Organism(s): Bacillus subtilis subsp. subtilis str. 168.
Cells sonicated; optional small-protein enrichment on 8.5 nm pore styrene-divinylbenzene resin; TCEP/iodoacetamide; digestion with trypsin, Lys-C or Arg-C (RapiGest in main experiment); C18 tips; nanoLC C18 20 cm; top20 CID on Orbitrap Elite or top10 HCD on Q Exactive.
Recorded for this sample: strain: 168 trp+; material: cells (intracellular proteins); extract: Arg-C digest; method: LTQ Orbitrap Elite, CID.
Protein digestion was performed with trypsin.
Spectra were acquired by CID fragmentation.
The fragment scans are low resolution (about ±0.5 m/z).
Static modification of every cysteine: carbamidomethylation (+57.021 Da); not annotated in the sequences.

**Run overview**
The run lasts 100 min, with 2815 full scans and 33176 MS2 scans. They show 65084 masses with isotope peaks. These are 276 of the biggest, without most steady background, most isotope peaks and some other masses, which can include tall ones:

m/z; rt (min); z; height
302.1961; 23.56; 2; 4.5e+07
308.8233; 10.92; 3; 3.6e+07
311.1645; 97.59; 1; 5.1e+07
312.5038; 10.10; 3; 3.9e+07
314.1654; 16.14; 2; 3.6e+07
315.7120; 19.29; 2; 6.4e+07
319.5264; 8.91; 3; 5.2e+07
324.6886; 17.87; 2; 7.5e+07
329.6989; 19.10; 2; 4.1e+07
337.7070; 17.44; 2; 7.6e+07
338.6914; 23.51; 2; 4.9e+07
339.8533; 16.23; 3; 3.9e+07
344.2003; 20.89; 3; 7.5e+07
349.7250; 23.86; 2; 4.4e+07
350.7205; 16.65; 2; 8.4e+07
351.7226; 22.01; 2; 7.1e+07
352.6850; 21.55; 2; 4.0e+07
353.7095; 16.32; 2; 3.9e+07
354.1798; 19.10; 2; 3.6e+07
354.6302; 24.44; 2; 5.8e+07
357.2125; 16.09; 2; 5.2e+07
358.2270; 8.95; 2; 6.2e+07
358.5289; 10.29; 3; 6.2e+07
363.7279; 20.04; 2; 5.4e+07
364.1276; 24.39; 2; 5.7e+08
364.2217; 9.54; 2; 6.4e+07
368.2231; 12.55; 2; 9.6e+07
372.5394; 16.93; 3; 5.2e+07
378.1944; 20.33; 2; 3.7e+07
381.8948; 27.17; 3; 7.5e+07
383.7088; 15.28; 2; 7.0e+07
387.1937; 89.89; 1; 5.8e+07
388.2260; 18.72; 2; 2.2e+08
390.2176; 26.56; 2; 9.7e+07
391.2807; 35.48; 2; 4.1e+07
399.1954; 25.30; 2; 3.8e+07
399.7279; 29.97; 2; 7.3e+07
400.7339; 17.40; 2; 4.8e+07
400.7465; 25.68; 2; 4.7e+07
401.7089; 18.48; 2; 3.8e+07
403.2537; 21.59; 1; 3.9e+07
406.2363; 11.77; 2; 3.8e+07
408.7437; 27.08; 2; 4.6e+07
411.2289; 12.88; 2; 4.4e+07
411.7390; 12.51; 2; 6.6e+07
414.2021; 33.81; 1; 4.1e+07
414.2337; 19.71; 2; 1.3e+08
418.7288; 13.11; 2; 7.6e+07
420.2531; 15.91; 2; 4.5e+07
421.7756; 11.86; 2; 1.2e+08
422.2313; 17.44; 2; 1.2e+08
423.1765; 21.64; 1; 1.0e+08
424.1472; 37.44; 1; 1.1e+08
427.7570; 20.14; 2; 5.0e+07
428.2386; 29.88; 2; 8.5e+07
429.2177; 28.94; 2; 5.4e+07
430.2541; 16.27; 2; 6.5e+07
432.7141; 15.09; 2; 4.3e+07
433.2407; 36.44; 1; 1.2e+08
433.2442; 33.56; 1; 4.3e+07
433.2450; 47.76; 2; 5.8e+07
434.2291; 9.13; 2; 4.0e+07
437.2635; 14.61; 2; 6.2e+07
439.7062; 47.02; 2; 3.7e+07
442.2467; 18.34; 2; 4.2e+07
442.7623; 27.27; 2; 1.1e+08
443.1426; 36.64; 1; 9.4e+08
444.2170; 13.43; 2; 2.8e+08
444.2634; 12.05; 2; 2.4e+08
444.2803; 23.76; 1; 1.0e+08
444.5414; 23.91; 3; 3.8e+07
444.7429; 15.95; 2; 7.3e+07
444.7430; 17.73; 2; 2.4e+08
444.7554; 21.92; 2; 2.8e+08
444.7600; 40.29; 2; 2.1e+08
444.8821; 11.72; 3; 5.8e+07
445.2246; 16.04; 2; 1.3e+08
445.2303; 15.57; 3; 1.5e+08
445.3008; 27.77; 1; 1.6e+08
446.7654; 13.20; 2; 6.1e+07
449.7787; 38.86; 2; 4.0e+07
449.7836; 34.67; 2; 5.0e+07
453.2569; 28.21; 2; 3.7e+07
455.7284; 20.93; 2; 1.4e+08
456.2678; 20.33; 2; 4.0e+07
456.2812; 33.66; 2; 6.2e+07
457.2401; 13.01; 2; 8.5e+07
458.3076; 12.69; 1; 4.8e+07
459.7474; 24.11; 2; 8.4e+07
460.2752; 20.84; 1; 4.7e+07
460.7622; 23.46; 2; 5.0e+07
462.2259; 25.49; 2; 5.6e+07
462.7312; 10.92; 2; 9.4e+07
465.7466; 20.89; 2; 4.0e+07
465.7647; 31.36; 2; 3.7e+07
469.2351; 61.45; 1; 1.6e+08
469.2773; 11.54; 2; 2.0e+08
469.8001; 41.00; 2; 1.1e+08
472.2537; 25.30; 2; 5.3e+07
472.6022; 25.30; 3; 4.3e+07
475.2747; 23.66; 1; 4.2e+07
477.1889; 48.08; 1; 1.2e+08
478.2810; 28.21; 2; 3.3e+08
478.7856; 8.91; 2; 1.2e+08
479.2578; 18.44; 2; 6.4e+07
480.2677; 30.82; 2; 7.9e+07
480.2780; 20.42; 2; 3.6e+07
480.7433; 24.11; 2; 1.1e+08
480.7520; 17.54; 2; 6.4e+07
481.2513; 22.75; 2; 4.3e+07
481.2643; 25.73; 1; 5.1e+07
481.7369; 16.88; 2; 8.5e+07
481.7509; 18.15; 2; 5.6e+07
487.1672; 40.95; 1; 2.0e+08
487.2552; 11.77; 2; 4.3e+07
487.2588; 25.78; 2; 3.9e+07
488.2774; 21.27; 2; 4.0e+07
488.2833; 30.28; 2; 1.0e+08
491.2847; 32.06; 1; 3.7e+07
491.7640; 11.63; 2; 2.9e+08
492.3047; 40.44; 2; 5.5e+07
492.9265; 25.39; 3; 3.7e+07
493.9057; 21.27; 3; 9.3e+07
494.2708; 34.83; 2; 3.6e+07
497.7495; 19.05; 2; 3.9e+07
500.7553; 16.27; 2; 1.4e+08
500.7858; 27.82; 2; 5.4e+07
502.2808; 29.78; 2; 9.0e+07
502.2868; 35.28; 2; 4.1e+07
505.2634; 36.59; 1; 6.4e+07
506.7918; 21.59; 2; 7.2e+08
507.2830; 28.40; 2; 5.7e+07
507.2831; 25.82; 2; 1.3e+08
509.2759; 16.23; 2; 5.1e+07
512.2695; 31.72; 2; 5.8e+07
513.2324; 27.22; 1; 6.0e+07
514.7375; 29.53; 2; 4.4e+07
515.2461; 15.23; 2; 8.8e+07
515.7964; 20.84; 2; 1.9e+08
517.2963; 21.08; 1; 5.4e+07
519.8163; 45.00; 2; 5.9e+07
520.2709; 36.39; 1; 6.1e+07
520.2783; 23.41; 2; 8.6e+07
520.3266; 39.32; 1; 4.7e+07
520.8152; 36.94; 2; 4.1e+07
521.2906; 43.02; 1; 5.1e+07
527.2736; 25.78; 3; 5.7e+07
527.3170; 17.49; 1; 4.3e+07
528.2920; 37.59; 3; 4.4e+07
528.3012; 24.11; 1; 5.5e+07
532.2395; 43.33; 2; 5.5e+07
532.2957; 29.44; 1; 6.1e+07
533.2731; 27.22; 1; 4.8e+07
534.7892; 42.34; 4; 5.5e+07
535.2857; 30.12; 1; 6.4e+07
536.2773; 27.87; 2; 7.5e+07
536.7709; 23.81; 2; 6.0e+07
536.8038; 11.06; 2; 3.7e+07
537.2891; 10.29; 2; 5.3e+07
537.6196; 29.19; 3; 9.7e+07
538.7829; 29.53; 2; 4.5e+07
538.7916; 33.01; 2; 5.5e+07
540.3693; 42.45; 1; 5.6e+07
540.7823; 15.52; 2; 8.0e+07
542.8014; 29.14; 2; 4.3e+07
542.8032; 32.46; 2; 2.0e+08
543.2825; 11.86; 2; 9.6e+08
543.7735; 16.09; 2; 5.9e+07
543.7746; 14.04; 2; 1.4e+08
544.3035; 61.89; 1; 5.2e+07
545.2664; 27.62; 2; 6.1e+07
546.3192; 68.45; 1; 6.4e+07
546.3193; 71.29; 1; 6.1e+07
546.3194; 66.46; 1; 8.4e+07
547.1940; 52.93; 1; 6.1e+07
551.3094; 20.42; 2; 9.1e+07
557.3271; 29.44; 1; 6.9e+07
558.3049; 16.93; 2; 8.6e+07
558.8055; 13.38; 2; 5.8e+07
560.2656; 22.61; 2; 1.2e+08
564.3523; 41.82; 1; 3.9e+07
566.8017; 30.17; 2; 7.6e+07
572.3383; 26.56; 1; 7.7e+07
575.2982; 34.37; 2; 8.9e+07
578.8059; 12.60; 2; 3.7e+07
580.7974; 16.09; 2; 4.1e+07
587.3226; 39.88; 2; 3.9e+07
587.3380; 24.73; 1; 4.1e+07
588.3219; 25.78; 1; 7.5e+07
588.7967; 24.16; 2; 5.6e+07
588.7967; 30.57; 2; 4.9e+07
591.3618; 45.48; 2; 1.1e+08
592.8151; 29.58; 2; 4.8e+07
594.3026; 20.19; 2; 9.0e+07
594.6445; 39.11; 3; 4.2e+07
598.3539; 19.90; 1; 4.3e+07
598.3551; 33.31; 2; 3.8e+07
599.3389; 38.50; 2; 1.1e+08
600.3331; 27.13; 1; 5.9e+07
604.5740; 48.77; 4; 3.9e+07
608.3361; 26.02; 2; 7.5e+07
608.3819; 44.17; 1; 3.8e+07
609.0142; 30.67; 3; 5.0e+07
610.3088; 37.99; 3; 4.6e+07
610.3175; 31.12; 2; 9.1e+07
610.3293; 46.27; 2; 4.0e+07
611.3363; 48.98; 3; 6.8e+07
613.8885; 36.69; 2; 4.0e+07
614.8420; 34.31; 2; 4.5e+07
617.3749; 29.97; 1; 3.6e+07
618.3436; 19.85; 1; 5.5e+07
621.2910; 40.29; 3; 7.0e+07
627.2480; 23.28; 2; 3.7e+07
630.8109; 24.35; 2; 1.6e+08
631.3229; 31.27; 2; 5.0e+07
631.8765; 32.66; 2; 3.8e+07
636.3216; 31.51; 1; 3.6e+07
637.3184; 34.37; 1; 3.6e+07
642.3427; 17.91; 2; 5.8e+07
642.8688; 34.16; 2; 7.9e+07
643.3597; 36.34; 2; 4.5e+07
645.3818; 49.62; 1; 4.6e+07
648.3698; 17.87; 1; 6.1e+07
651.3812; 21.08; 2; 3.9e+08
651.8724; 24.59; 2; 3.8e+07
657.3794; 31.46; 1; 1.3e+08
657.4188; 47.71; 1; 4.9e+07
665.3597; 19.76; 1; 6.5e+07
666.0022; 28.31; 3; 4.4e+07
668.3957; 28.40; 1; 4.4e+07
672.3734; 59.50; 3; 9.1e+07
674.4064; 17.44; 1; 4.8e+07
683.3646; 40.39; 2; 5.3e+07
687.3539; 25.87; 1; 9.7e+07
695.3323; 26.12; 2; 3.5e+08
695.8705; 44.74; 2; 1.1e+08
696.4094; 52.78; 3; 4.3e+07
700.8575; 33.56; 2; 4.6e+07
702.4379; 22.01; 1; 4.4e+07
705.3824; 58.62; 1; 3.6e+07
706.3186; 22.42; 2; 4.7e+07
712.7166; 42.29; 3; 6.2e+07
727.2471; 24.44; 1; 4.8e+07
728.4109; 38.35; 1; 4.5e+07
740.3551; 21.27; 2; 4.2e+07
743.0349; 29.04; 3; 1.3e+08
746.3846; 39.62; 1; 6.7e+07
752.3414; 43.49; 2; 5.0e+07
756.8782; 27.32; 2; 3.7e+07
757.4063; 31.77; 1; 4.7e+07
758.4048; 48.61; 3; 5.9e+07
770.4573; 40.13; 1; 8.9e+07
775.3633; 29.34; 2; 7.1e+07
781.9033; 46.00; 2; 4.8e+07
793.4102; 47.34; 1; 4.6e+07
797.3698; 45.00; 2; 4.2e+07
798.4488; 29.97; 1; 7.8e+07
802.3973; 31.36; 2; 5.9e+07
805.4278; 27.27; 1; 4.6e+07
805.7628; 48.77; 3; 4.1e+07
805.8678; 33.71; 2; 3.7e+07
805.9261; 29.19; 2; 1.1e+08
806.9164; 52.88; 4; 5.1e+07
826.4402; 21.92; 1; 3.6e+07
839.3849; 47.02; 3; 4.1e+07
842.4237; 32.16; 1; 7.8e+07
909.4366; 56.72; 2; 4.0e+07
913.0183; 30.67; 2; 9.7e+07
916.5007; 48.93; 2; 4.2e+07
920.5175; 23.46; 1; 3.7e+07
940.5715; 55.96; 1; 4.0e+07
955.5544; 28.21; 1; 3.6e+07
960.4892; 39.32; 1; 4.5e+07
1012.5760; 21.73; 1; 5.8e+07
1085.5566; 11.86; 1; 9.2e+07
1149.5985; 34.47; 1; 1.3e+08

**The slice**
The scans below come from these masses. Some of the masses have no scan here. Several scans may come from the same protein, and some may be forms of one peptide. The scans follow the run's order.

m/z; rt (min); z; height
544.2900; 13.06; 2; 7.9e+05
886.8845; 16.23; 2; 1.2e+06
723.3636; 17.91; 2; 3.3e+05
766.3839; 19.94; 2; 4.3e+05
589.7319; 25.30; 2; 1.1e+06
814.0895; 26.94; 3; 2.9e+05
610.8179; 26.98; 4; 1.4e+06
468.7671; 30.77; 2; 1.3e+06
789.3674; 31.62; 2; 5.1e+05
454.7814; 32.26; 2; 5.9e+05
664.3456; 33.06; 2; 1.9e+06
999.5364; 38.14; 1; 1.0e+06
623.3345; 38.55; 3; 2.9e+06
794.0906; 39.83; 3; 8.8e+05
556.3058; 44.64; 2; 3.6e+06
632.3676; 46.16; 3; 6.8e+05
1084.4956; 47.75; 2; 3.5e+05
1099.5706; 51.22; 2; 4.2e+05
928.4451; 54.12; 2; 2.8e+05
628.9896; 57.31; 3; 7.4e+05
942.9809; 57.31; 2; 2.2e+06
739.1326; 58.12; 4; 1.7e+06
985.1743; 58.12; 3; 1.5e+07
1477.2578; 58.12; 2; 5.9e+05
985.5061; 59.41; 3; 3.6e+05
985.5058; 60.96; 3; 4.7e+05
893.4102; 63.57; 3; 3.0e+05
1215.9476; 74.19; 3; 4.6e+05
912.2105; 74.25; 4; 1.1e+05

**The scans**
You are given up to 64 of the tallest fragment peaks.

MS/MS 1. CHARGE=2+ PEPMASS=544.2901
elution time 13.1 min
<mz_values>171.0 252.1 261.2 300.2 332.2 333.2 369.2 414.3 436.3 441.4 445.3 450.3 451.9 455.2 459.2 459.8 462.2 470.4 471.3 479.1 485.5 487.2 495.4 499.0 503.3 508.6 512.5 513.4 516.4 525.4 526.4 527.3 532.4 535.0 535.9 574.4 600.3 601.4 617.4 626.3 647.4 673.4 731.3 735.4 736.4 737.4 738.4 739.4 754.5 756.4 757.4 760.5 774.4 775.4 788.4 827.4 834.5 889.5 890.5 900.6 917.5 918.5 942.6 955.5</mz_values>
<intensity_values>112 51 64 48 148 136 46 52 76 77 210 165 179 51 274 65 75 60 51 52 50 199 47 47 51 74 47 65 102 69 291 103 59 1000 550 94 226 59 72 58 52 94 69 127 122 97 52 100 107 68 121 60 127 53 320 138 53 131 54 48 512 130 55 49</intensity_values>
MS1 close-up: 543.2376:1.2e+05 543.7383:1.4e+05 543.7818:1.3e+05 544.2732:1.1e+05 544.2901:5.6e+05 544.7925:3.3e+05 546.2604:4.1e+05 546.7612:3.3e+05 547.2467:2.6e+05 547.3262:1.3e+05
Possible sequences:
1) AVEGNTALANK (confidence 99%)
From: Superoxide dismutase [Mn] (sodA, P54375)
Marked peaks:
b_2	171.0
y_2	261.2
b_3	300.2
y_3	332.2
y_4	445.3
y_9-H2O^2	450.3
y_9^2	459.2
b_5	471.3
y_5	516.4
parent-H2O^2	535.0
y_6-NH3	600.3
y_6-NH3+i	601.4
y_6	617.4
b_7-NH3	626.3
b_8-NH3	739.4
b_8	756.4
y_8	788.4
b_9	827.4
y_9	917.5
y_9+i	918.5

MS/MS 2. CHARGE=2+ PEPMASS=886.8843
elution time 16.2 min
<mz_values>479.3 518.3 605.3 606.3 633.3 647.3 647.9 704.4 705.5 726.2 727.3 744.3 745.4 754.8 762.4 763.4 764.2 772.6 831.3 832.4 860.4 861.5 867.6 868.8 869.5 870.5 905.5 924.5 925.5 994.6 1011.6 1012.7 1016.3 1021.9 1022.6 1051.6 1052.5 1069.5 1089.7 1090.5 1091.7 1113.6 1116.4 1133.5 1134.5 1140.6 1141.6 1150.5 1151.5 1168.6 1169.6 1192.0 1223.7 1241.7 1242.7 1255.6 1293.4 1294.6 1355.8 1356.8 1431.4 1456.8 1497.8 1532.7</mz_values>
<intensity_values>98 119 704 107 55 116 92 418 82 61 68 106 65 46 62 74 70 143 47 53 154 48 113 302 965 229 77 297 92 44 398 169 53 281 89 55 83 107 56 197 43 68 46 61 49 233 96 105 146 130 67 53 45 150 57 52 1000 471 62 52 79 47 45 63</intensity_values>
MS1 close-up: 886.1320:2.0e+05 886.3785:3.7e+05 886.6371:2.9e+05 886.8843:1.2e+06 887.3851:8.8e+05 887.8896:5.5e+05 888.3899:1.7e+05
Possible sequences:
1) NDSTNTESGYVSNQTR (confidence 99%)
From: Membrane protein NfeD1b (nfeD1, P54465)
Marked peaks:
y_4	518.3
y_5	605.3
y_5+i	606.3
b_6	633.3
y_6	704.4
y_6+i	705.5
b_7-H2O	744.3
b_7	762.4
y_14-H2O^2	763.4
y_14^2	772.6
b_8-H2O	831.3
b_8-NH3	832.4
y_7	867.6
y_8	924.5
y_8+i	925.5
y_9-NH3	994.6
y_9	1011.6
y_9+i	1012.7
b_10-H2O	1051.6
b_10-NH3	1052.5
b_10	1069.5
y_10	1140.6
y_10+i	1141.6
b_11-H2O	1150.5
b_11-NH3	1151.5
b_11	1168.6
b_11+i	1169.6
y_11-H2O	1223.7
y_11	1241.7
y_11+i	1242.7
b_12	1255.6
y_12	1355.8
y_12+i	1356.8
y_13	1456.8
b_14	1497.8

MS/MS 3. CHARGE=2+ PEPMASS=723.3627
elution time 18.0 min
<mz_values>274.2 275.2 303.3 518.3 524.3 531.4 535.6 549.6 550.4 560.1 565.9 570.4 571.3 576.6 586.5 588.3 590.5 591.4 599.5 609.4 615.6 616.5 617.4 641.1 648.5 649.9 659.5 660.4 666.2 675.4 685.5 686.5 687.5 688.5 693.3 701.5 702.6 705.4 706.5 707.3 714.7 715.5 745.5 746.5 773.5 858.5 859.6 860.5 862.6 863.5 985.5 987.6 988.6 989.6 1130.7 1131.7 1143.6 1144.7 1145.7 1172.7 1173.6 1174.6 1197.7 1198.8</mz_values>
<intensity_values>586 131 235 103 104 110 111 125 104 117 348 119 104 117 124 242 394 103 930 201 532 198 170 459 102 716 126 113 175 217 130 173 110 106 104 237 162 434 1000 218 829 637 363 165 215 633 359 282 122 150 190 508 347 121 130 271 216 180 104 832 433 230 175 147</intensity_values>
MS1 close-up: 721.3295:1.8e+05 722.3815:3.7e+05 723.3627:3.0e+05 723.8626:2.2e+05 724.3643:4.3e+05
Possible sequences:
1) SENKEIQVEDVR (confidence 99%)
From: Cell division protein FtsA (ftsA, P28264)
Marked peaks:
y_2	274.2
a_3	303.3
y_4	518.3
b_5-H2O	570.4
b_5	588.3
y_10^2	615.6
y_5	617.4
b_6	701.5
parent-H2O^2	714.7
y_6	745.5
y_6+i	746.5
y_7	858.5
y_7+i	859.6
y_8	987.6
y_8+i	988.6
b_10	1172.7
b_10+i	1173.6

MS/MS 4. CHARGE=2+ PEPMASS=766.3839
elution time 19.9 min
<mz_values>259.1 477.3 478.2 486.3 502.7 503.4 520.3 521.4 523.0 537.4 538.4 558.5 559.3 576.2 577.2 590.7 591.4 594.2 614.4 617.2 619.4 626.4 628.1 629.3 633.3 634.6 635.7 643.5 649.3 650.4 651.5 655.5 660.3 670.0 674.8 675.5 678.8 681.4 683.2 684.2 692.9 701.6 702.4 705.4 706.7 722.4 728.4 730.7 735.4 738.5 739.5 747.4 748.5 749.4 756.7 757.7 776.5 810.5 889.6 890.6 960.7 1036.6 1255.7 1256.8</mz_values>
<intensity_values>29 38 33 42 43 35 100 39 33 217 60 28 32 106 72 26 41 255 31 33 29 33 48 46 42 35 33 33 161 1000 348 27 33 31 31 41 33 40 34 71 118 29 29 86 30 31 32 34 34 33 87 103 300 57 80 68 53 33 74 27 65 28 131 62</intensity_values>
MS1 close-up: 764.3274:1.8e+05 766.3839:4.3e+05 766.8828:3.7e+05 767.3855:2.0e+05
Compared with scan 1, this peptide measures about 444.19 Da heavier. Shifted by that mass, divided by the ion's charge: scan 1's y_2 to 705.4 (y_6 here), y_3 to 776.5 (y_7 here), y_4 to 889.6 (y_8 here), y_5 to 960.7 (y_9 here), y_9^2 to 681.4 (y_13^2 here).
Possible sequences:
1) AVEGNTALANKSVEE (confidence 99%)
From: Superoxide dismutase [Mn] (sodA, P54375)
Marked peaks:
y_2-H2O	259.1
y_5	591.4
b_7-NH3	626.4
b_7	643.5
y_13^2	681.4
b_14^2	692.9
y_6	705.4
b_8-H2O	738.5
b_8-NH3	739.5
y_7	776.5
b_9-NH3	810.5
y_8	889.6
y_8+i	890.6
y_9	960.7
b_13	1255.7
b_13+i	1256.8

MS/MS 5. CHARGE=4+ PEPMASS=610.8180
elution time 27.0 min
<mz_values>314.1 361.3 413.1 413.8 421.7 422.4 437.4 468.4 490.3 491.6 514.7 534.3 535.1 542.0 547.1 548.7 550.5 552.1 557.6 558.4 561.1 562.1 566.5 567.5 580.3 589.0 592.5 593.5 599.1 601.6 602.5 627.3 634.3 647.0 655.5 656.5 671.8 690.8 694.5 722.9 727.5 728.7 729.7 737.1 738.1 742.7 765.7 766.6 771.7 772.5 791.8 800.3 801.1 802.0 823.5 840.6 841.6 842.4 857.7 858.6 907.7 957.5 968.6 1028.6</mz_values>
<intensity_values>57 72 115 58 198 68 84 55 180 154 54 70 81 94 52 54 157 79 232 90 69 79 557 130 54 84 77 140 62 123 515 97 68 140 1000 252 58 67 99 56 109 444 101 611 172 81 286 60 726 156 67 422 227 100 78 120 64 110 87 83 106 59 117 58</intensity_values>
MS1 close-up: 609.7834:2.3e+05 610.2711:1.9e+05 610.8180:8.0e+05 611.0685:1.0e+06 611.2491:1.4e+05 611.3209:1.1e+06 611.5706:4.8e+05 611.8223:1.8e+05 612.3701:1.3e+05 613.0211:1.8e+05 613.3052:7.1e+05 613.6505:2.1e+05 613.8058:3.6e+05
Possible sequences:
1) KENGLGQLKYPLAADTNHEVSR (confidence 99%)
From: Putative peroxiredoxin YkuU (ykuU, O34564)
Marked peaks:
y_3	361.3
y_7^2	421.7
y_12^3	437.4
y_4	490.3
y_10^2	550.5
b_10^2	566.5
y_5	627.3
y_12^2	655.5
b_7	727.5
y_20^3	728.7
y_13^2	737.1
b_14^2	742.7
y_21^3	771.7
b_15^2	800.3
b_8-NH3	823.5
b_8	840.6
b_8+i	841.6
y_7	842.4
y_15^2	857.7
b_17^2	907.7
y_8	957.5
b_9	968.6
y_9	1028.6

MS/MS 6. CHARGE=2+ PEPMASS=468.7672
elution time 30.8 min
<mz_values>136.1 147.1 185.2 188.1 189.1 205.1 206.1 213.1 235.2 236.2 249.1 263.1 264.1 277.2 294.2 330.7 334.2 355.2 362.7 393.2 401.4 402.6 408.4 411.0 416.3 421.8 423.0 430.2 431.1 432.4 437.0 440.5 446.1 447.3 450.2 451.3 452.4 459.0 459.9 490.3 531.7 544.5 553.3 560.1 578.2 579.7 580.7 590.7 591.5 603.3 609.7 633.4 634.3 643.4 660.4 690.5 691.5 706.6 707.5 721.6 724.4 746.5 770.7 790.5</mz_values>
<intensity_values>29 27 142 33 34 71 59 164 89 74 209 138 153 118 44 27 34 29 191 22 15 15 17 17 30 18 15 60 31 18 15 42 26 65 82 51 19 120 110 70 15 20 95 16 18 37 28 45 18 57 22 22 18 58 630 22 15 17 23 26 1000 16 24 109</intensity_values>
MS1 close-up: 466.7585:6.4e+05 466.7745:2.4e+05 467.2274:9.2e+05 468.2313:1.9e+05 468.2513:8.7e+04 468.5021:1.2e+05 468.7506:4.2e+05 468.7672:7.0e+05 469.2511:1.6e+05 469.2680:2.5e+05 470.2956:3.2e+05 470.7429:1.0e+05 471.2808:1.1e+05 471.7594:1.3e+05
Possible sequences:
1) VLPHPVFQ (confidence 98%)
From: Uncharacterized protein YuaE (yuaE, O32078)
Marked peaks:
y_1	147.1
a_2	185.2
b_2	213.1
y_2-NH3	277.2
y_2	294.2
y_6^2	362.7
y_3	393.2
b_4	447.3
y_4	490.3
b_6	643.4
y_6-NH3	707.5
y_6	724.4
b_7	790.5

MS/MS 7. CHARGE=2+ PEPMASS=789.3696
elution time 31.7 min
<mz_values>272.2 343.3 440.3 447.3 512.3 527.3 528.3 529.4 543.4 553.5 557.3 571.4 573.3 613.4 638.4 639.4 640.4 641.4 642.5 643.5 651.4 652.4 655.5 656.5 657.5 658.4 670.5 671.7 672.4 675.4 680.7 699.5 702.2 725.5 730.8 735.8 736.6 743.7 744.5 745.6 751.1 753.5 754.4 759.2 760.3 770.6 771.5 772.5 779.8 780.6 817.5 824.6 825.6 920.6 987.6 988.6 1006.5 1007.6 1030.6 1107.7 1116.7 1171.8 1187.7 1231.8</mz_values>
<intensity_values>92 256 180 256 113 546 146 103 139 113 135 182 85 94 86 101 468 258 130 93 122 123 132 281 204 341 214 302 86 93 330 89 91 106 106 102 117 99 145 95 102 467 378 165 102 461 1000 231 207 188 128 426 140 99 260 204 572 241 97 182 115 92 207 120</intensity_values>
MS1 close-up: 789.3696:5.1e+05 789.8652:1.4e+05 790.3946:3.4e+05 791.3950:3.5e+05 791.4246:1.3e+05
Possible sequences:
1) SMQDEYALLSHQR (confidence 99%)
From: Putative acetyl-CoA C-acetyltransferase YhfS (yhfS, O07618)
Marked peaks:
y_3	440.3
y_4	527.3
y_4+i	528.3
b_5-H2O	573.3
y_5	640.4
y_5+i	641.4
y_11^2	680.7
y_6	753.5
y_7	824.6
y_7+i	825.6
b_8-H2O	920.6
y_8	987.6
y_8+i	988.6
y_9	1116.7
y_10	1231.8

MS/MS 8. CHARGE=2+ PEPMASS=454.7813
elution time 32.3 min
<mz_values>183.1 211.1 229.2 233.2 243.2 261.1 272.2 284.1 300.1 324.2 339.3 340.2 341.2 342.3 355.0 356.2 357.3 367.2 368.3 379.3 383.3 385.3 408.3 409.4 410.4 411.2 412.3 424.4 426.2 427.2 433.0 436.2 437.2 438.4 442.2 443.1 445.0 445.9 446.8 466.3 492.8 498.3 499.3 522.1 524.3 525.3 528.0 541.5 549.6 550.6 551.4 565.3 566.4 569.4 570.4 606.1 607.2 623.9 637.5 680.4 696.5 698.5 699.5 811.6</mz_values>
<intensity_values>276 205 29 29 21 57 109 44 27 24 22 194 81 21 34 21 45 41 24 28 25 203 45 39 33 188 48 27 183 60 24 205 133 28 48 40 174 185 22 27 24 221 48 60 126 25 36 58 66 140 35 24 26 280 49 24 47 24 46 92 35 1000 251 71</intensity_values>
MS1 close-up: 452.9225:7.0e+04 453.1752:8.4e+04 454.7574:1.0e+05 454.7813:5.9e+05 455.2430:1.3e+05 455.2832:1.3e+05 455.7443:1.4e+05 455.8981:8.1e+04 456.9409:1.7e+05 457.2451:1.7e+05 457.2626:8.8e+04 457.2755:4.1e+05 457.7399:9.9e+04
Possible sequences:
1) PIEAIIPR (confidence 99%)
From: Putative acetyl-CoA C-acetyltransferase YhfS (yhfS, O07618)
Marked peaks:
a_2	183.1
b_2	211.1
y_2	272.2
b_3	340.2
a_4	383.3
y_3	385.3
b_4	411.2
b_4+i	412.3
parent-H2O^2	445.9
y_4	498.3
y_4+i	499.3
b_5	524.3
b_5+i	525.3
y_5	569.4
y_5+i	570.4
b_6	637.5
y_6-H2O	680.4
y_6	698.5
y_6+i	699.5

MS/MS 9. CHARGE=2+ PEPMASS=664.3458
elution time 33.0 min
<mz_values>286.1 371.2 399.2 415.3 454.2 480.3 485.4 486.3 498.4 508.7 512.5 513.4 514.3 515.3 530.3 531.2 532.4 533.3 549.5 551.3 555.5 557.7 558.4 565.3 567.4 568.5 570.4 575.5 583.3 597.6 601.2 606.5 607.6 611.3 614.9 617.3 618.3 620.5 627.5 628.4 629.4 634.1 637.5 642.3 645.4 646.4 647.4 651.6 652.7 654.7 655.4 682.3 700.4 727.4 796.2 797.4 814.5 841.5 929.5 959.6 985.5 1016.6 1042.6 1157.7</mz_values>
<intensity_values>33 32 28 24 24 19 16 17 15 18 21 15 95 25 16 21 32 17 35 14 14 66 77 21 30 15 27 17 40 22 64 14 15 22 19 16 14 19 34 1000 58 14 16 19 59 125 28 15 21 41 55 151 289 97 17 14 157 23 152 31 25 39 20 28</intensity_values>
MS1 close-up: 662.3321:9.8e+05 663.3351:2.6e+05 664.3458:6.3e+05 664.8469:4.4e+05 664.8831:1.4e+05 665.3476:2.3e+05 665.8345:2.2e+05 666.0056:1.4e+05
Possible sequences:
1) VADLDSVPENIR (confidence 99%)
From: Superoxide dismutase [Mn] (sodA, P54375)
Marked peaks:
b_3	286.1
a_4	371.2
b_4	399.2
b_5	514.3
b_5+i	515.3
y_4	531.2
b_6-H2O	583.3
b_6	601.2
y_5-NH3	611.3
y_5	628.4
y_5+i	629.4
parent-H2O^2	655.4
b_7-H2O	682.3
b_7	700.4
y_6	727.4
y_7	814.5
y_8	929.5
y_9	1042.6
y_10	1157.7

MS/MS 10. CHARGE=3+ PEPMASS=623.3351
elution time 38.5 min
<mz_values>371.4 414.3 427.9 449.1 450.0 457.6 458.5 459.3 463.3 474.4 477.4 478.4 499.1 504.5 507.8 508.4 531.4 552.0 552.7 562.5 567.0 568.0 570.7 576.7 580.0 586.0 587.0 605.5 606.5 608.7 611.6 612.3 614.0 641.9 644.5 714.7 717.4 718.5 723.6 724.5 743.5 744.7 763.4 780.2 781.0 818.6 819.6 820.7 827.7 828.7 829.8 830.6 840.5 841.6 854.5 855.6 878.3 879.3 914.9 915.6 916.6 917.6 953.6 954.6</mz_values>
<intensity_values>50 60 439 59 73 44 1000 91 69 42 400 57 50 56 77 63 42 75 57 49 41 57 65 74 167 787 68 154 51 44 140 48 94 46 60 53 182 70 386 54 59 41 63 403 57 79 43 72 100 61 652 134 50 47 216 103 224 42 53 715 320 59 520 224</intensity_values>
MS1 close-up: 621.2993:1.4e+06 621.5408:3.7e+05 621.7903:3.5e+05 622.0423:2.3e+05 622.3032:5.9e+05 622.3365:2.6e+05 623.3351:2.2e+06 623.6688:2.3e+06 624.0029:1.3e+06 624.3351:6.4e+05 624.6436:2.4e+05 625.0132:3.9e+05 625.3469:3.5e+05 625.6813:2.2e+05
Possible sequences: none found

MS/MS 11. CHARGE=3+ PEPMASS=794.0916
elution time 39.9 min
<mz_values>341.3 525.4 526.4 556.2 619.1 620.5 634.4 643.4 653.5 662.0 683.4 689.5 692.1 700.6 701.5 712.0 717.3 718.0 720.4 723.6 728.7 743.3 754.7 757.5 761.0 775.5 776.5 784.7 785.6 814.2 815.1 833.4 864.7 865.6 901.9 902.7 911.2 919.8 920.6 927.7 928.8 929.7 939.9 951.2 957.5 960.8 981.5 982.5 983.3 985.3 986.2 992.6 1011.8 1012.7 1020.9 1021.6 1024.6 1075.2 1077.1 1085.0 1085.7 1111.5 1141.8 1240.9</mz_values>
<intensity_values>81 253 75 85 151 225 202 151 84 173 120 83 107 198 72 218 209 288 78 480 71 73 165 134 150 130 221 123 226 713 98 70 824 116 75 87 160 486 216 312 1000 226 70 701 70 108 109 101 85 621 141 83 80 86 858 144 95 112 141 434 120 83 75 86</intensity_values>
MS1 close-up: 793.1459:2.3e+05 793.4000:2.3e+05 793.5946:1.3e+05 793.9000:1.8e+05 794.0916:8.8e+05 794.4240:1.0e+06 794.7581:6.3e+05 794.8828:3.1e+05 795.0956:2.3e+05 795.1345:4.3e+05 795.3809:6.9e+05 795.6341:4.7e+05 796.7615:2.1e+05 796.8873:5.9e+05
Possible sequences:
1) VLQALQTGGLCPANWKPGQKTL (confidence 99%)
From: Putative peroxiredoxin YkuU (ykuU, O34564)
Marked peaks:
b_3	341.3
b_5	525.4
b_5+i	526.4
y_11^2	620.5
y_6	643.4
b_6	653.5
y_12^2	700.6
y_20^3	723.6
y_14^2	785.6
y_15^2	814.2
y_16^2	864.7
y_17^2	928.8
y_8	957.5
b_10	981.5
y_18^2	985.3
y_19^2	1020.9
y_20^2	1085.0

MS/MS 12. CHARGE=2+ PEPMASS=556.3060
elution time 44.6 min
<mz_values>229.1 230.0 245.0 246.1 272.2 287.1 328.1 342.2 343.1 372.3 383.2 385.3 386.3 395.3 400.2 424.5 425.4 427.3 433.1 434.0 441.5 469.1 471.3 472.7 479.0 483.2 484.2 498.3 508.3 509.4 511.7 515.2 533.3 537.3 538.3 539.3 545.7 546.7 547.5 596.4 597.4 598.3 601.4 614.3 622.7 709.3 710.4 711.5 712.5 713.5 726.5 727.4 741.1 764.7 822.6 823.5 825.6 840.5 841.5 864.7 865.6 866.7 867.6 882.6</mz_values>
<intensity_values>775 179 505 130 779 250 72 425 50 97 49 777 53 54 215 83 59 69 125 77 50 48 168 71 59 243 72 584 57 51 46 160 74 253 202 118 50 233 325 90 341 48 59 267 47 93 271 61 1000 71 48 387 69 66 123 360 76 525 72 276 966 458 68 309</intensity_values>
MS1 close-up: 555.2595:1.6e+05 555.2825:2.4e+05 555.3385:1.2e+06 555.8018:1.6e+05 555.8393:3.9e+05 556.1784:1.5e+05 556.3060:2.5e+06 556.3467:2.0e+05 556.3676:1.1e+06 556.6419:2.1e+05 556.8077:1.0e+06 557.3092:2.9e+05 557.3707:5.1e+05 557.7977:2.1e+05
Possible sequences:
1) NDGLDVLIPR (confidence 99%)
From: Gamma-glutamyl phosphate reductase (proA, P39821)
Marked peaks:
y_2	272.2
b_3	287.1
a_4	372.3
b_4-NH3	383.2
y_3	385.3
y_3+i	386.3
b_4	400.2
y_4	498.3
b_5	515.2
parent-H2O^2	547.5
y_5	597.4
y_5+i	598.3
b_6	614.3
b_7-H2O	709.3
b_7-NH3	710.4
b_7-NH3+i	711.5
y_6	712.5
y_6+i	713.5
b_7	727.4
y_7	825.6
b_8	840.5
b_8+i	841.5
y_8	882.6

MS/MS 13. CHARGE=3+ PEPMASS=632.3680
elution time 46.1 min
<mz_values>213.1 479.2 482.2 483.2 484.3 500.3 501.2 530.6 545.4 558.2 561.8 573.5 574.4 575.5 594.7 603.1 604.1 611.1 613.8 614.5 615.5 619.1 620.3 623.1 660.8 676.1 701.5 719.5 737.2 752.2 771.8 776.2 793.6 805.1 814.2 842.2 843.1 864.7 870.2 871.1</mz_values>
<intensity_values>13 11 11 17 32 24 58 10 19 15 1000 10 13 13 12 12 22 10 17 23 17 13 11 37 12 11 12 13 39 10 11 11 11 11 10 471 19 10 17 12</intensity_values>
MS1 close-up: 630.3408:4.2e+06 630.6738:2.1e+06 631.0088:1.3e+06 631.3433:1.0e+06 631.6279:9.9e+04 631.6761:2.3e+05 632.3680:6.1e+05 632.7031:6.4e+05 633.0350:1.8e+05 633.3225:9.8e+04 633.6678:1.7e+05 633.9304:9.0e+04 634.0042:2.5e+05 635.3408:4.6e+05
Possible sequences:
1) VIPLGGENITKDISIGLR (confidence 99%)
From: Cell division protein FtsA (ftsA, P28264)
Marked peaks:
b_11^2 or y_16^3	561.8
y_14^2	737.2
y_16^2	842.2

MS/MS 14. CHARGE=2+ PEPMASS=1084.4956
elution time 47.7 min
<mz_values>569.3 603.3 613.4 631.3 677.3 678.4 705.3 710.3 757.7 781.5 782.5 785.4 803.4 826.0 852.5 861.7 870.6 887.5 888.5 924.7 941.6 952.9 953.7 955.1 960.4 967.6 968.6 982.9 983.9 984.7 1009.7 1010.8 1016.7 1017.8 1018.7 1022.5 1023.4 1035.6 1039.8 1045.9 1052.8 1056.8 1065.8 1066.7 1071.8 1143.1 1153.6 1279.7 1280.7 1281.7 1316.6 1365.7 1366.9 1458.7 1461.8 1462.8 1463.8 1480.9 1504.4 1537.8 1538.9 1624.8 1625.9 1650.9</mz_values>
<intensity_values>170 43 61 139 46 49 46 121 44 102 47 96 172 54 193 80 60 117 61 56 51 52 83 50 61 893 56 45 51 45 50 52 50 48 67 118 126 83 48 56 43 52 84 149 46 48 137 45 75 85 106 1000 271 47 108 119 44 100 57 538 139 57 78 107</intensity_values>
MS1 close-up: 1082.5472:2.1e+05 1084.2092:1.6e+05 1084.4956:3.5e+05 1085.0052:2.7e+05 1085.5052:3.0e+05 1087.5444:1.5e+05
Possible sequences:
1) FSPDAIGDPDMGIAAEYTAAR (confidence 99%)
From: Putative acetyl-CoA C-acetyltransferase YhfS (yhfS, O07618)
Marked peaks:
a_6	603.3
b_6-H2O	613.4
b_6	631.3
y_6	710.3
y_7	781.5
y_7+i	782.5
b_8-H2O	785.4
b_8	803.4
y_16^2	826.0
y_8	852.5
y_17^2	861.7
y_19^2	967.6
y_10	1022.5
y_11	1153.6
b_13	1316.6
y_13	1365.7
y_13+i	1366.9
b_15	1458.7
y_14-H2O	1462.8
y_14	1480.9
y_15	1537.8
y_15+i	1538.9
y_16	1650.9

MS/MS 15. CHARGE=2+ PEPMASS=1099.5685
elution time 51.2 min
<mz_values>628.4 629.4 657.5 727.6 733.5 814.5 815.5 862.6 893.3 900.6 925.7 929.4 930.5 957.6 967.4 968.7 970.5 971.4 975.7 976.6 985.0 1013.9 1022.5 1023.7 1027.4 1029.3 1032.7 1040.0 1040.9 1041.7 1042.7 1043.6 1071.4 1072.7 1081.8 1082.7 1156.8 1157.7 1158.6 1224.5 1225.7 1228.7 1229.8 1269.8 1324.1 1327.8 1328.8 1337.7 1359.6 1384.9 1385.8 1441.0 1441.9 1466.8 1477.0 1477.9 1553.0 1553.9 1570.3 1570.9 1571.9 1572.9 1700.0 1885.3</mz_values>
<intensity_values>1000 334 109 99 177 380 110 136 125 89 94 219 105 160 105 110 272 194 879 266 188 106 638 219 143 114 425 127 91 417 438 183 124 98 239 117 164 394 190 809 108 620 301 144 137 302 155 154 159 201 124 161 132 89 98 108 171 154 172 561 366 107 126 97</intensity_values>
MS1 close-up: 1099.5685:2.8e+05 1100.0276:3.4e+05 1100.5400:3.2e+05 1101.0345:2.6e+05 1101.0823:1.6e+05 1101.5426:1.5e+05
Compared with scan 9, this peptide measures about 870.45 Da heavier. The peaks in common include scan 9's y_5, y_6, y_7, y_8, y_9 and y_10. Moved by the same mass: that scan's b_3 to 1156.8 (b_11 here), b_4 to 1269.8 (b_12 here), b_5 to 1384.9 (b_13 here), b_7 to 1570.9 (b_15 here).
Possible sequences:
1) ANKSVEELVADLDSVPENIR (confidence 99%)
From: Superoxide dismutase [Mn] (sodA, P54375)
Marked peaks:
y_5	628.4
y_6	727.6
y_7	814.5
y_7+i	815.5
y_8	929.4
y_8+i	930.5
b_9	970.5
b_9+i	971.4
b_10	1041.7
y_9	1042.7
y_9+i	1043.6
b_11	1156.8
y_10	1157.7
y_10+i	1158.6
y_11	1228.7
y_11+i	1229.8
b_12	1269.8
y_12	1327.8
y_12+i	1328.8
b_13	1384.9
b_13+i	1385.8
y_13	1441.0
y_13+i	1441.9
b_15	1570.9
b_15+i	1571.9

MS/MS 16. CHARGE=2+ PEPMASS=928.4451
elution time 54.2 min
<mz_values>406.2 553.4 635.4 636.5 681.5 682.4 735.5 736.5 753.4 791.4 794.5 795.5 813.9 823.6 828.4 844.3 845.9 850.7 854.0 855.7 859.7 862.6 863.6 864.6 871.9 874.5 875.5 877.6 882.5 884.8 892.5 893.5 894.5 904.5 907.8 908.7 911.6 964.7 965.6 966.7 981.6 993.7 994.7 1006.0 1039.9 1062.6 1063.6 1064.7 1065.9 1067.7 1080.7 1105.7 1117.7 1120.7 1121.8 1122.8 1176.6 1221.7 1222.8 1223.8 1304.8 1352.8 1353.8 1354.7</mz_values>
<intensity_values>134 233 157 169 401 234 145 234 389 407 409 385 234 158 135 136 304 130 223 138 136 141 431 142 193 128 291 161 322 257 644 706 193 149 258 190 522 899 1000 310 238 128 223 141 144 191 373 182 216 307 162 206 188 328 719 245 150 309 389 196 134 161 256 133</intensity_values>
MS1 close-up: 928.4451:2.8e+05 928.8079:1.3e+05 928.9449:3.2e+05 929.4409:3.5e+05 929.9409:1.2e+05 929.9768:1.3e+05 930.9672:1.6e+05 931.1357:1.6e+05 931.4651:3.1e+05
Possible sequences:
1) DPQYMTGVGLIQFACR (confidence 99%)
From: Cell division protein FtsA (ftsA, P28264)
Marked peaks:
y_3	406.2
y_4	553.4
b_5	635.4
y_5	681.5
y_5+i	682.4
b_6	736.5
y_6	794.5
b_8-H2O	874.5
b_8-NH3	875.5
b_8	892.5
y_8	964.7
b_10	1062.6
y_9	1063.6
y_9+i	1064.7
y_10	1120.7
y_11	1221.7
y_12	1352.8

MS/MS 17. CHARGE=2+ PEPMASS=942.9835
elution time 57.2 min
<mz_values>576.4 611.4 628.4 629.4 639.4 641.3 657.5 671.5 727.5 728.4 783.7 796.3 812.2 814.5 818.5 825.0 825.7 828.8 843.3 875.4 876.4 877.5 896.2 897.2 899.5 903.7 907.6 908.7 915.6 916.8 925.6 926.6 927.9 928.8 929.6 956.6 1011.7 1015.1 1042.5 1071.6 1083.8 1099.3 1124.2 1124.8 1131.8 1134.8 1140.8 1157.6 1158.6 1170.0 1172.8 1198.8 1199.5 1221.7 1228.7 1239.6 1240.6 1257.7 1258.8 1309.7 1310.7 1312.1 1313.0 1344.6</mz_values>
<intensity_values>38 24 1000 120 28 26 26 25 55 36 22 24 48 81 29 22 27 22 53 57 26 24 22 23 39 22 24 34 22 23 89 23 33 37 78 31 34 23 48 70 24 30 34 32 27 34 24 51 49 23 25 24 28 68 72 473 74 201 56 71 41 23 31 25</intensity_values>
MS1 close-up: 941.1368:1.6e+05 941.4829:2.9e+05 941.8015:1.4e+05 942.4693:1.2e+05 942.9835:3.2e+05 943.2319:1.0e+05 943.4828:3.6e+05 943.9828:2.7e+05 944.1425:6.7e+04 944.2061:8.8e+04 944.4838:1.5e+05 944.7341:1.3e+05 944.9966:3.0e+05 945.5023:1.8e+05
Compared with scan 15, this peptide measures about 313.17 Da lighter. Recurring here: scan 15's y_5, y_6, y_7, y_8, y_9, y_10 and y_11. Moved by the same mass: scan 15's b_9 to 657.5 (b_6 here), b_12 to 956.6 (b_9 here), b_13 to 1071.6 (b_10 here), b_15 to 1257.7 (b_12 here).
Possible sequences:
1) SVEELVADLDSVPENIR (confidence 99%)
From: Superoxide dismutase [Mn] (sodA, P54375)
Marked peaks:
y_5-NH3	611.4
y_5	628.4
b_6-H2O	639.4
b_6	657.5
y_6	727.5
y_7	814.5
y_8	929.6
b_9	956.6
y_9	1042.5
b_10	1071.6
y_10	1157.6
y_11	1228.7
b_12-H2O	1239.6
b_12-H2O+i	1240.6
b_12	1257.7
b_12+i	1258.8

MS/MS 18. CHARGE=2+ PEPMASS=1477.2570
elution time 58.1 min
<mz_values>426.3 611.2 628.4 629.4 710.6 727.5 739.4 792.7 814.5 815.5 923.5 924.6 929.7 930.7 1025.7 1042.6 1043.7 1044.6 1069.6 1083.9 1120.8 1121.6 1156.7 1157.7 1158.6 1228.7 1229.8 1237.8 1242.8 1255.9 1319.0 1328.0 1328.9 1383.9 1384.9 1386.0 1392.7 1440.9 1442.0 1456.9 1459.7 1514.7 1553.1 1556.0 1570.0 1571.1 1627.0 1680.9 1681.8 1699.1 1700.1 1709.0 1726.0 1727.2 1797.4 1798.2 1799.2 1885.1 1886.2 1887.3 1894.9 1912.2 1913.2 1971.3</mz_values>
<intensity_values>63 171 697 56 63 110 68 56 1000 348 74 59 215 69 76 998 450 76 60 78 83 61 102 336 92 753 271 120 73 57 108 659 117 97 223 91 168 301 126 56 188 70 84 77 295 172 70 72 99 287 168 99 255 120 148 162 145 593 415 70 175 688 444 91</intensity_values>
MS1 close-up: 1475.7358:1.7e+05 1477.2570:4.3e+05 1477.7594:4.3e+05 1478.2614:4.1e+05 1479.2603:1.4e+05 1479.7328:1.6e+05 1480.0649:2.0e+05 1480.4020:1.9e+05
Against scan 15, this peptide measures about 755.38 Da heavier. The peaks in common include scan 15's y_5, y_6, y_7, y_8, y_9, y_10, y_11 and y_13. Moved by the same mass: that scan's b_9 to 1726.0 (b_17 here), b_11 to 1912.2 (b_19 here).
Possible sequences:
1) AVEGNTALANKSVEELVADLDSVPENIR (confidence 99%)
From: Superoxide dismutase [Mn] (sodA, P54375)
Marked peaks:
y_5	628.4
y_5+i	629.4
y_6-NH3	710.6
y_6	727.5
b_8-NH3	739.4
y_7	814.5
y_7+i	815.5
b_10-H2O	923.5
y_8	929.7
y_8+i	930.7
y_9-NH3	1025.7
y_9	1042.6
y_9+i	1043.7
b_11	1069.6
b_12	1156.7
y_10	1157.7
y_10+i	1158.6
y_11	1228.7
y_11+i	1229.8
b_13-H2O	1237.8
b_13	1255.9
y_25-H2O^2	1319.0
y_25^2 or y_12	1328.0
b_14	1384.9
b_14+i	1386.0
y_13	1440.9
y_13+i	1442.0
y_14	1570.0
y_14+i	1571.1
b_16	1627.0
y_15-H2O	1680.9
y_15-NH3	1681.8
y_15	1699.1
y_15+i	1700.1
b_17-NH3	1709.0
b_17	1726.0
b_17+i	1727.2
y_17	1885.1
y_17+i	1886.2
b_19-NH3	1894.9
b_19	1912.2
b_19+i	1913.2

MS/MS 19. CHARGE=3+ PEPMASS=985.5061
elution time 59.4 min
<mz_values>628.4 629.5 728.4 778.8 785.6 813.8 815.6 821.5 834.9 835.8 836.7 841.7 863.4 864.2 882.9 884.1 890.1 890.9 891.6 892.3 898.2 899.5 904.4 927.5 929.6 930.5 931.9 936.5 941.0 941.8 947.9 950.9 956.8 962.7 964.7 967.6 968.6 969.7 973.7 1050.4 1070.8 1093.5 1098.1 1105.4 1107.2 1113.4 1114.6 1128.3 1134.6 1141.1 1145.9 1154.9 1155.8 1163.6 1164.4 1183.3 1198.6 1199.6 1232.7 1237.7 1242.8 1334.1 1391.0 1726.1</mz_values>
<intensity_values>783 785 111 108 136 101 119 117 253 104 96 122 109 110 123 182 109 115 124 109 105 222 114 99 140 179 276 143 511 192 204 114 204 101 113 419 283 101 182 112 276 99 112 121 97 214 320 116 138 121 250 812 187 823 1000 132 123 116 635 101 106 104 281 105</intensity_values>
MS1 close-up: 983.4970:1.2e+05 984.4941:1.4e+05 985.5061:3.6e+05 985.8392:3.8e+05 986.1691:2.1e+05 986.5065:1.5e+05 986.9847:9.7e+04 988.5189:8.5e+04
Possible sequences:
1) AVEGNTALANKSVEELVADLN(deam)SVPEN(deam)IR (confidence 45%)
2) AVEGNTALANKSVEELVADLN(deam)SVPENIR(cit) (confidence 30%)
3) AVEGNTALANKSVEELVADLNSVPEN(deam)IR selected as M+1 (confidence 15%)
From: a variant or close relative of Superoxide dismutase [Mn] (sodA, P54375)
Marked peaks for the first candidate:
b_13^2	628.4
y_5	629.5
y_6	728.4
y_7	815.6
b_17^2	863.4
y_8	930.5
b_19^2	956.8
b_21^2	1070.8
b_23-H2O^2	1154.9
b_23^2	1163.6
b_13-H2O	1237.7
y_23^2	1242.8
b_26^2	1334.1
b_27^2	1391.0
b_17	1726.1

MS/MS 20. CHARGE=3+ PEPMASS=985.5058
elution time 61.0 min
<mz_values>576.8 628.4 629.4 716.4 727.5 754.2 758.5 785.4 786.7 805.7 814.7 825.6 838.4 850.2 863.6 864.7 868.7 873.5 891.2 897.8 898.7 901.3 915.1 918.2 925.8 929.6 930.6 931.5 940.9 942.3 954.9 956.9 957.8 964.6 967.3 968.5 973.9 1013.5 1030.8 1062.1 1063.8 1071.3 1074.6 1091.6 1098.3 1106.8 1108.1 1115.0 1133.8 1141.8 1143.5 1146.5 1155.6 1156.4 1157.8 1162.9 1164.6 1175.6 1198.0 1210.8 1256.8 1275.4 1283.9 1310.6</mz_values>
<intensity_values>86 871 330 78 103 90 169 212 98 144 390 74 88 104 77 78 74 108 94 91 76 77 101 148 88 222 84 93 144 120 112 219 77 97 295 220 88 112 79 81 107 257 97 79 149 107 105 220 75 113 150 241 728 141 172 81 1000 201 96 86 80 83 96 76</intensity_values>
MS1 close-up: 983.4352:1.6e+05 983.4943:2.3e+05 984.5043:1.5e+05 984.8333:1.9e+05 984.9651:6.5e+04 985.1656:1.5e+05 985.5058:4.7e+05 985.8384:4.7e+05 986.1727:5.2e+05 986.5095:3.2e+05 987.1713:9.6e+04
Possible sequences:
1) AVEGN(deam)TALANKSVEELVADLN(deam)SVPENIR (confidence 55%)
2) AVEGNTALAN(deam)KSVEELVADLN(deam)SVPENIR (confidence 20%)
These differ only in where the modification sits.
From: a variant or close relative of Superoxide dismutase [Mn] (sodA, P54375), if the peptide is right
Marked peaks for the first candidate:
y_5	628.4
y_5+i	629.4
y_6	727.5
y_7 or b_16^2	814.7
y_15^2	850.2
y_8	929.6
y_8+i	930.6
b_21^2	1071.3
b_22^2	1115.0
y_10 or b_12	1157.8
b_23^2	1164.6
b_13	1256.8

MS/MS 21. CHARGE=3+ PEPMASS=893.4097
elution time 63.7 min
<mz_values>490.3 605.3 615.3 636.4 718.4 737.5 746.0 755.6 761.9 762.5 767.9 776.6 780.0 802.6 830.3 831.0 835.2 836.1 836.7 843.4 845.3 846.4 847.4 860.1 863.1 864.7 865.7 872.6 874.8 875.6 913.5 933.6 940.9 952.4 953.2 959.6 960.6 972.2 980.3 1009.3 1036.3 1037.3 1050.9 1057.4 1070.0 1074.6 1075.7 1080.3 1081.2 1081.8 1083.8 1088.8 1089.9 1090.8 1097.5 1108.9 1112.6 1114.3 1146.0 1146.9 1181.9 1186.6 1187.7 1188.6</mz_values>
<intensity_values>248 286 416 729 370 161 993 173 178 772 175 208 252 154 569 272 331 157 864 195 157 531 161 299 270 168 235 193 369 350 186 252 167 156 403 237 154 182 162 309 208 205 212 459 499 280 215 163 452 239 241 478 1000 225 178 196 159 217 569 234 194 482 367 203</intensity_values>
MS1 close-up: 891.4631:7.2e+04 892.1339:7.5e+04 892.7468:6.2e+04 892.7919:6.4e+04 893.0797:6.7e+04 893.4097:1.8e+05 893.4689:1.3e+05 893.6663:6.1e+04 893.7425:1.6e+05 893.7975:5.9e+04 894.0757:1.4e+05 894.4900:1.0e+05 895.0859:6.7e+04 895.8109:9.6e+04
Possible sequences: unknown

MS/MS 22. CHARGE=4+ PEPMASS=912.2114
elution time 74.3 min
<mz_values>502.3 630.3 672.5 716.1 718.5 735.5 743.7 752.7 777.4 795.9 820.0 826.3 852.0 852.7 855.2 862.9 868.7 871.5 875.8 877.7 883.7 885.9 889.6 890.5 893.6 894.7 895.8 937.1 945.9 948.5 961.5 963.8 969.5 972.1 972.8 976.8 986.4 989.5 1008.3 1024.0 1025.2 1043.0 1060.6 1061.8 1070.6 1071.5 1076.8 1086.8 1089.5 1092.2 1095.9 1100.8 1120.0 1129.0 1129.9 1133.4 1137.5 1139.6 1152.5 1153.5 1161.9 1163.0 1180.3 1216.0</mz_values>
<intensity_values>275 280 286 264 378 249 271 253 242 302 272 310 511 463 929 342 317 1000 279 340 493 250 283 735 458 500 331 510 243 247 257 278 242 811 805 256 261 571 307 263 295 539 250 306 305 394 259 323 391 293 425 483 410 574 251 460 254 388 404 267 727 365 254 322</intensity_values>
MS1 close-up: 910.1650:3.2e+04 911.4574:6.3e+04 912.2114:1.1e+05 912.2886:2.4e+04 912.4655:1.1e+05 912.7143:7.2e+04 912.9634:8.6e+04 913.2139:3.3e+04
Possible sequences:
1) SMGITDLPGGFVLTGGQAAMPGVMSLAQ(deam)DVLQNNVR (confidence 65%)
2) SMGITDLPGGFVLTGGQAAMPGVMSLAQDVLQNNVR selected as M+1 (confidence 15%)
The extra dalton could be deamidation or an isotope peak.
From: Cell division protein FtsA (ftsA, P28264), if the peptide is right
Marked peaks for the first candidate:
y_4	502.3
y_5	630.3
b_7	718.5
b_18^2	852.0
y_19^2	1008.3
y_9	1086.8
y_21^2	1100.8
y_22^2	1129.0

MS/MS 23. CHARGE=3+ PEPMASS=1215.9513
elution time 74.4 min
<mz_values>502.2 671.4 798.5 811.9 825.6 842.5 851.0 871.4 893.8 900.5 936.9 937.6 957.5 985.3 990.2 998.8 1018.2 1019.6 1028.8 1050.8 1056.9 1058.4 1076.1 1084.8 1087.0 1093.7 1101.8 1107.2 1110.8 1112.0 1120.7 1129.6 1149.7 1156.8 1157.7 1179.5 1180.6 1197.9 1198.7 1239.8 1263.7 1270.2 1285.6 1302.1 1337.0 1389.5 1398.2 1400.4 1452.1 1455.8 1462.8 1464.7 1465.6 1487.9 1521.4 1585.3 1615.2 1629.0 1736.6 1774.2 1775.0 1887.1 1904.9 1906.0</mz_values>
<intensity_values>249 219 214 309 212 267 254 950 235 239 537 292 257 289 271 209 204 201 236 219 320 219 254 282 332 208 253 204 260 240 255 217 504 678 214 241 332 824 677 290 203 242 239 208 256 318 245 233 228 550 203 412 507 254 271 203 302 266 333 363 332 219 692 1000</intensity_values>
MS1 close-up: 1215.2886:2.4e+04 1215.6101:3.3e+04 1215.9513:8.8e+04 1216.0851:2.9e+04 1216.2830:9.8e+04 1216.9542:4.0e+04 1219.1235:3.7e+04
Possible sequences:
1) SMGITDLPGGFVLTGGQAAMPGVMSLAQ(deam)DVLQNNVR (confidence 35%)
2) SMGITDLPGGFVLTGGQ(deam)AAMPGVMSLAQDVLQNNVR (confidence 15%)
3) SMGITDLPGGFVLTGGQAAMPGVMSLAQDVLQNNVR selected as M+1 (confidence 15%)
From: Cell division protein FtsA (ftsA, P28264), if the peptide is right
Marked peaks for the first candidate:
y_4	502.2
y_7-NH3	825.6
y_7	842.5
y_8	957.5
y_23^2 or b_25-H2O^2	1179.5
y_25^2	1285.6
y_29^2	1464.7
y_30^2	1521.4
b_35^2	1736.6
b_19	1774.2
b_19+i	1775.0
b_20-H2O	1887.1
b_20	1904.9
b_20+i	1906.0

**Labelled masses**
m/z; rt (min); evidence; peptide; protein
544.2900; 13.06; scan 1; AVEGNTALANK; sodA
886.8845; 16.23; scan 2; NDSTNTESGYVSNQTR; nfeD1
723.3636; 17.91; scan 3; SENKEIQVEDVR; ftsA
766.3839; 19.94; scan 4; AVEGNTALANKSVEE; sodA
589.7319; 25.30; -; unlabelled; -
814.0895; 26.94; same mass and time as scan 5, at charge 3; KENGLGQLKYPLAADTNHEVSR; ykuU
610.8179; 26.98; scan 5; KENGLGQLKYPLAADTNHEVSR; ykuU
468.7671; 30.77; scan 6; VLPHPVFQ; yuaE
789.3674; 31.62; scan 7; SMQDEYALLSHQR; yhfS
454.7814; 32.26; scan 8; PIEAIIPR; yhfS
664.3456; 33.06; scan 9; VADLDSVPENIR; sodA
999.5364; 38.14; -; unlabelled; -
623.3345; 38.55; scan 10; unlabelled; -
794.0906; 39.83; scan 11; VLQALQTGGLCPANWKPGQKTL; ykuU
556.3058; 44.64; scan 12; NDGLDVLIPR; proA
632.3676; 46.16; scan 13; VIPLGGENITKDISIGLR; ftsA
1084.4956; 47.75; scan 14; FSPDAIGDPDMGIAAEYTAAR; yhfS
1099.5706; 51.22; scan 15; ANKSVEELVADLDSVPENIR; sodA
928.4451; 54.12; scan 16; DPQYMTGVGLIQFACR; ftsA
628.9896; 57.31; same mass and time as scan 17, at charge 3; SVEELVADLDSVPENIR; sodA
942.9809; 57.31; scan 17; SVEELVADLDSVPENIR; sodA
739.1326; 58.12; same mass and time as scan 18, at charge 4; AVEGNTALANKSVEELVADLDSVPENIR; sodA
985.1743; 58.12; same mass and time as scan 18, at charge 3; AVEGNTALANKSVEELVADLDSVPENIR; sodA
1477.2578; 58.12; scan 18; AVEGNTALANKSVEELVADLDSVPENIR; sodA
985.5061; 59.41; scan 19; AVEGNTALANKSVEELVADLN(deam)SVPEN(deam)IR (modification uncertain); a variant or close relative of sodA
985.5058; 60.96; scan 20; AVEGN(deam)TALANKSVEELVADLN(deam)SVPENIR (uncertain); a variant or close relative of sodA, if the peptide is right
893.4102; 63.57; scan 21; unlabelled; -
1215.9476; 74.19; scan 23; SMGITDLPGGFVLTGGQAAMPGVMSLAQ(deam)DVLQNNVR (only a guess); ftsA, if the peptide is right
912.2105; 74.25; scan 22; SMGITDLPGGFVLTGGQAAMPGVMSLAQ(deam)DVLQNNVR (uncertain); ftsA, if the peptide is right

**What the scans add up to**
- Scans 1, 4, 9, 15, 17, 18 and 19: 7 peptides of Superoxide dismutase [Mn] (sodA, P54375) or of its close relatives. Scan 20 may belong here too.
- Scans 3, 13 and 16: 3 peptides of Cell division protein FtsA (ftsA, P28264). These scans cover residues 97-108, 229-246 and 358-373 of its 440 residues. Scans 22 and 23 may belong here too.
- Scans 5 and 11: 2 peptides of Putative peroxiredoxin YkuU (ykuU, O34564). These scans cover residues 93-114 and 159-180 of its 180 residues.
- Scans 7, 8 and 14: 3 peptides of Putative acetyl-CoA C-acetyltransferase YhfS (yhfS, O07618). These scans cover residues 123-143, 149-161 and 192-199 of its 364 residues.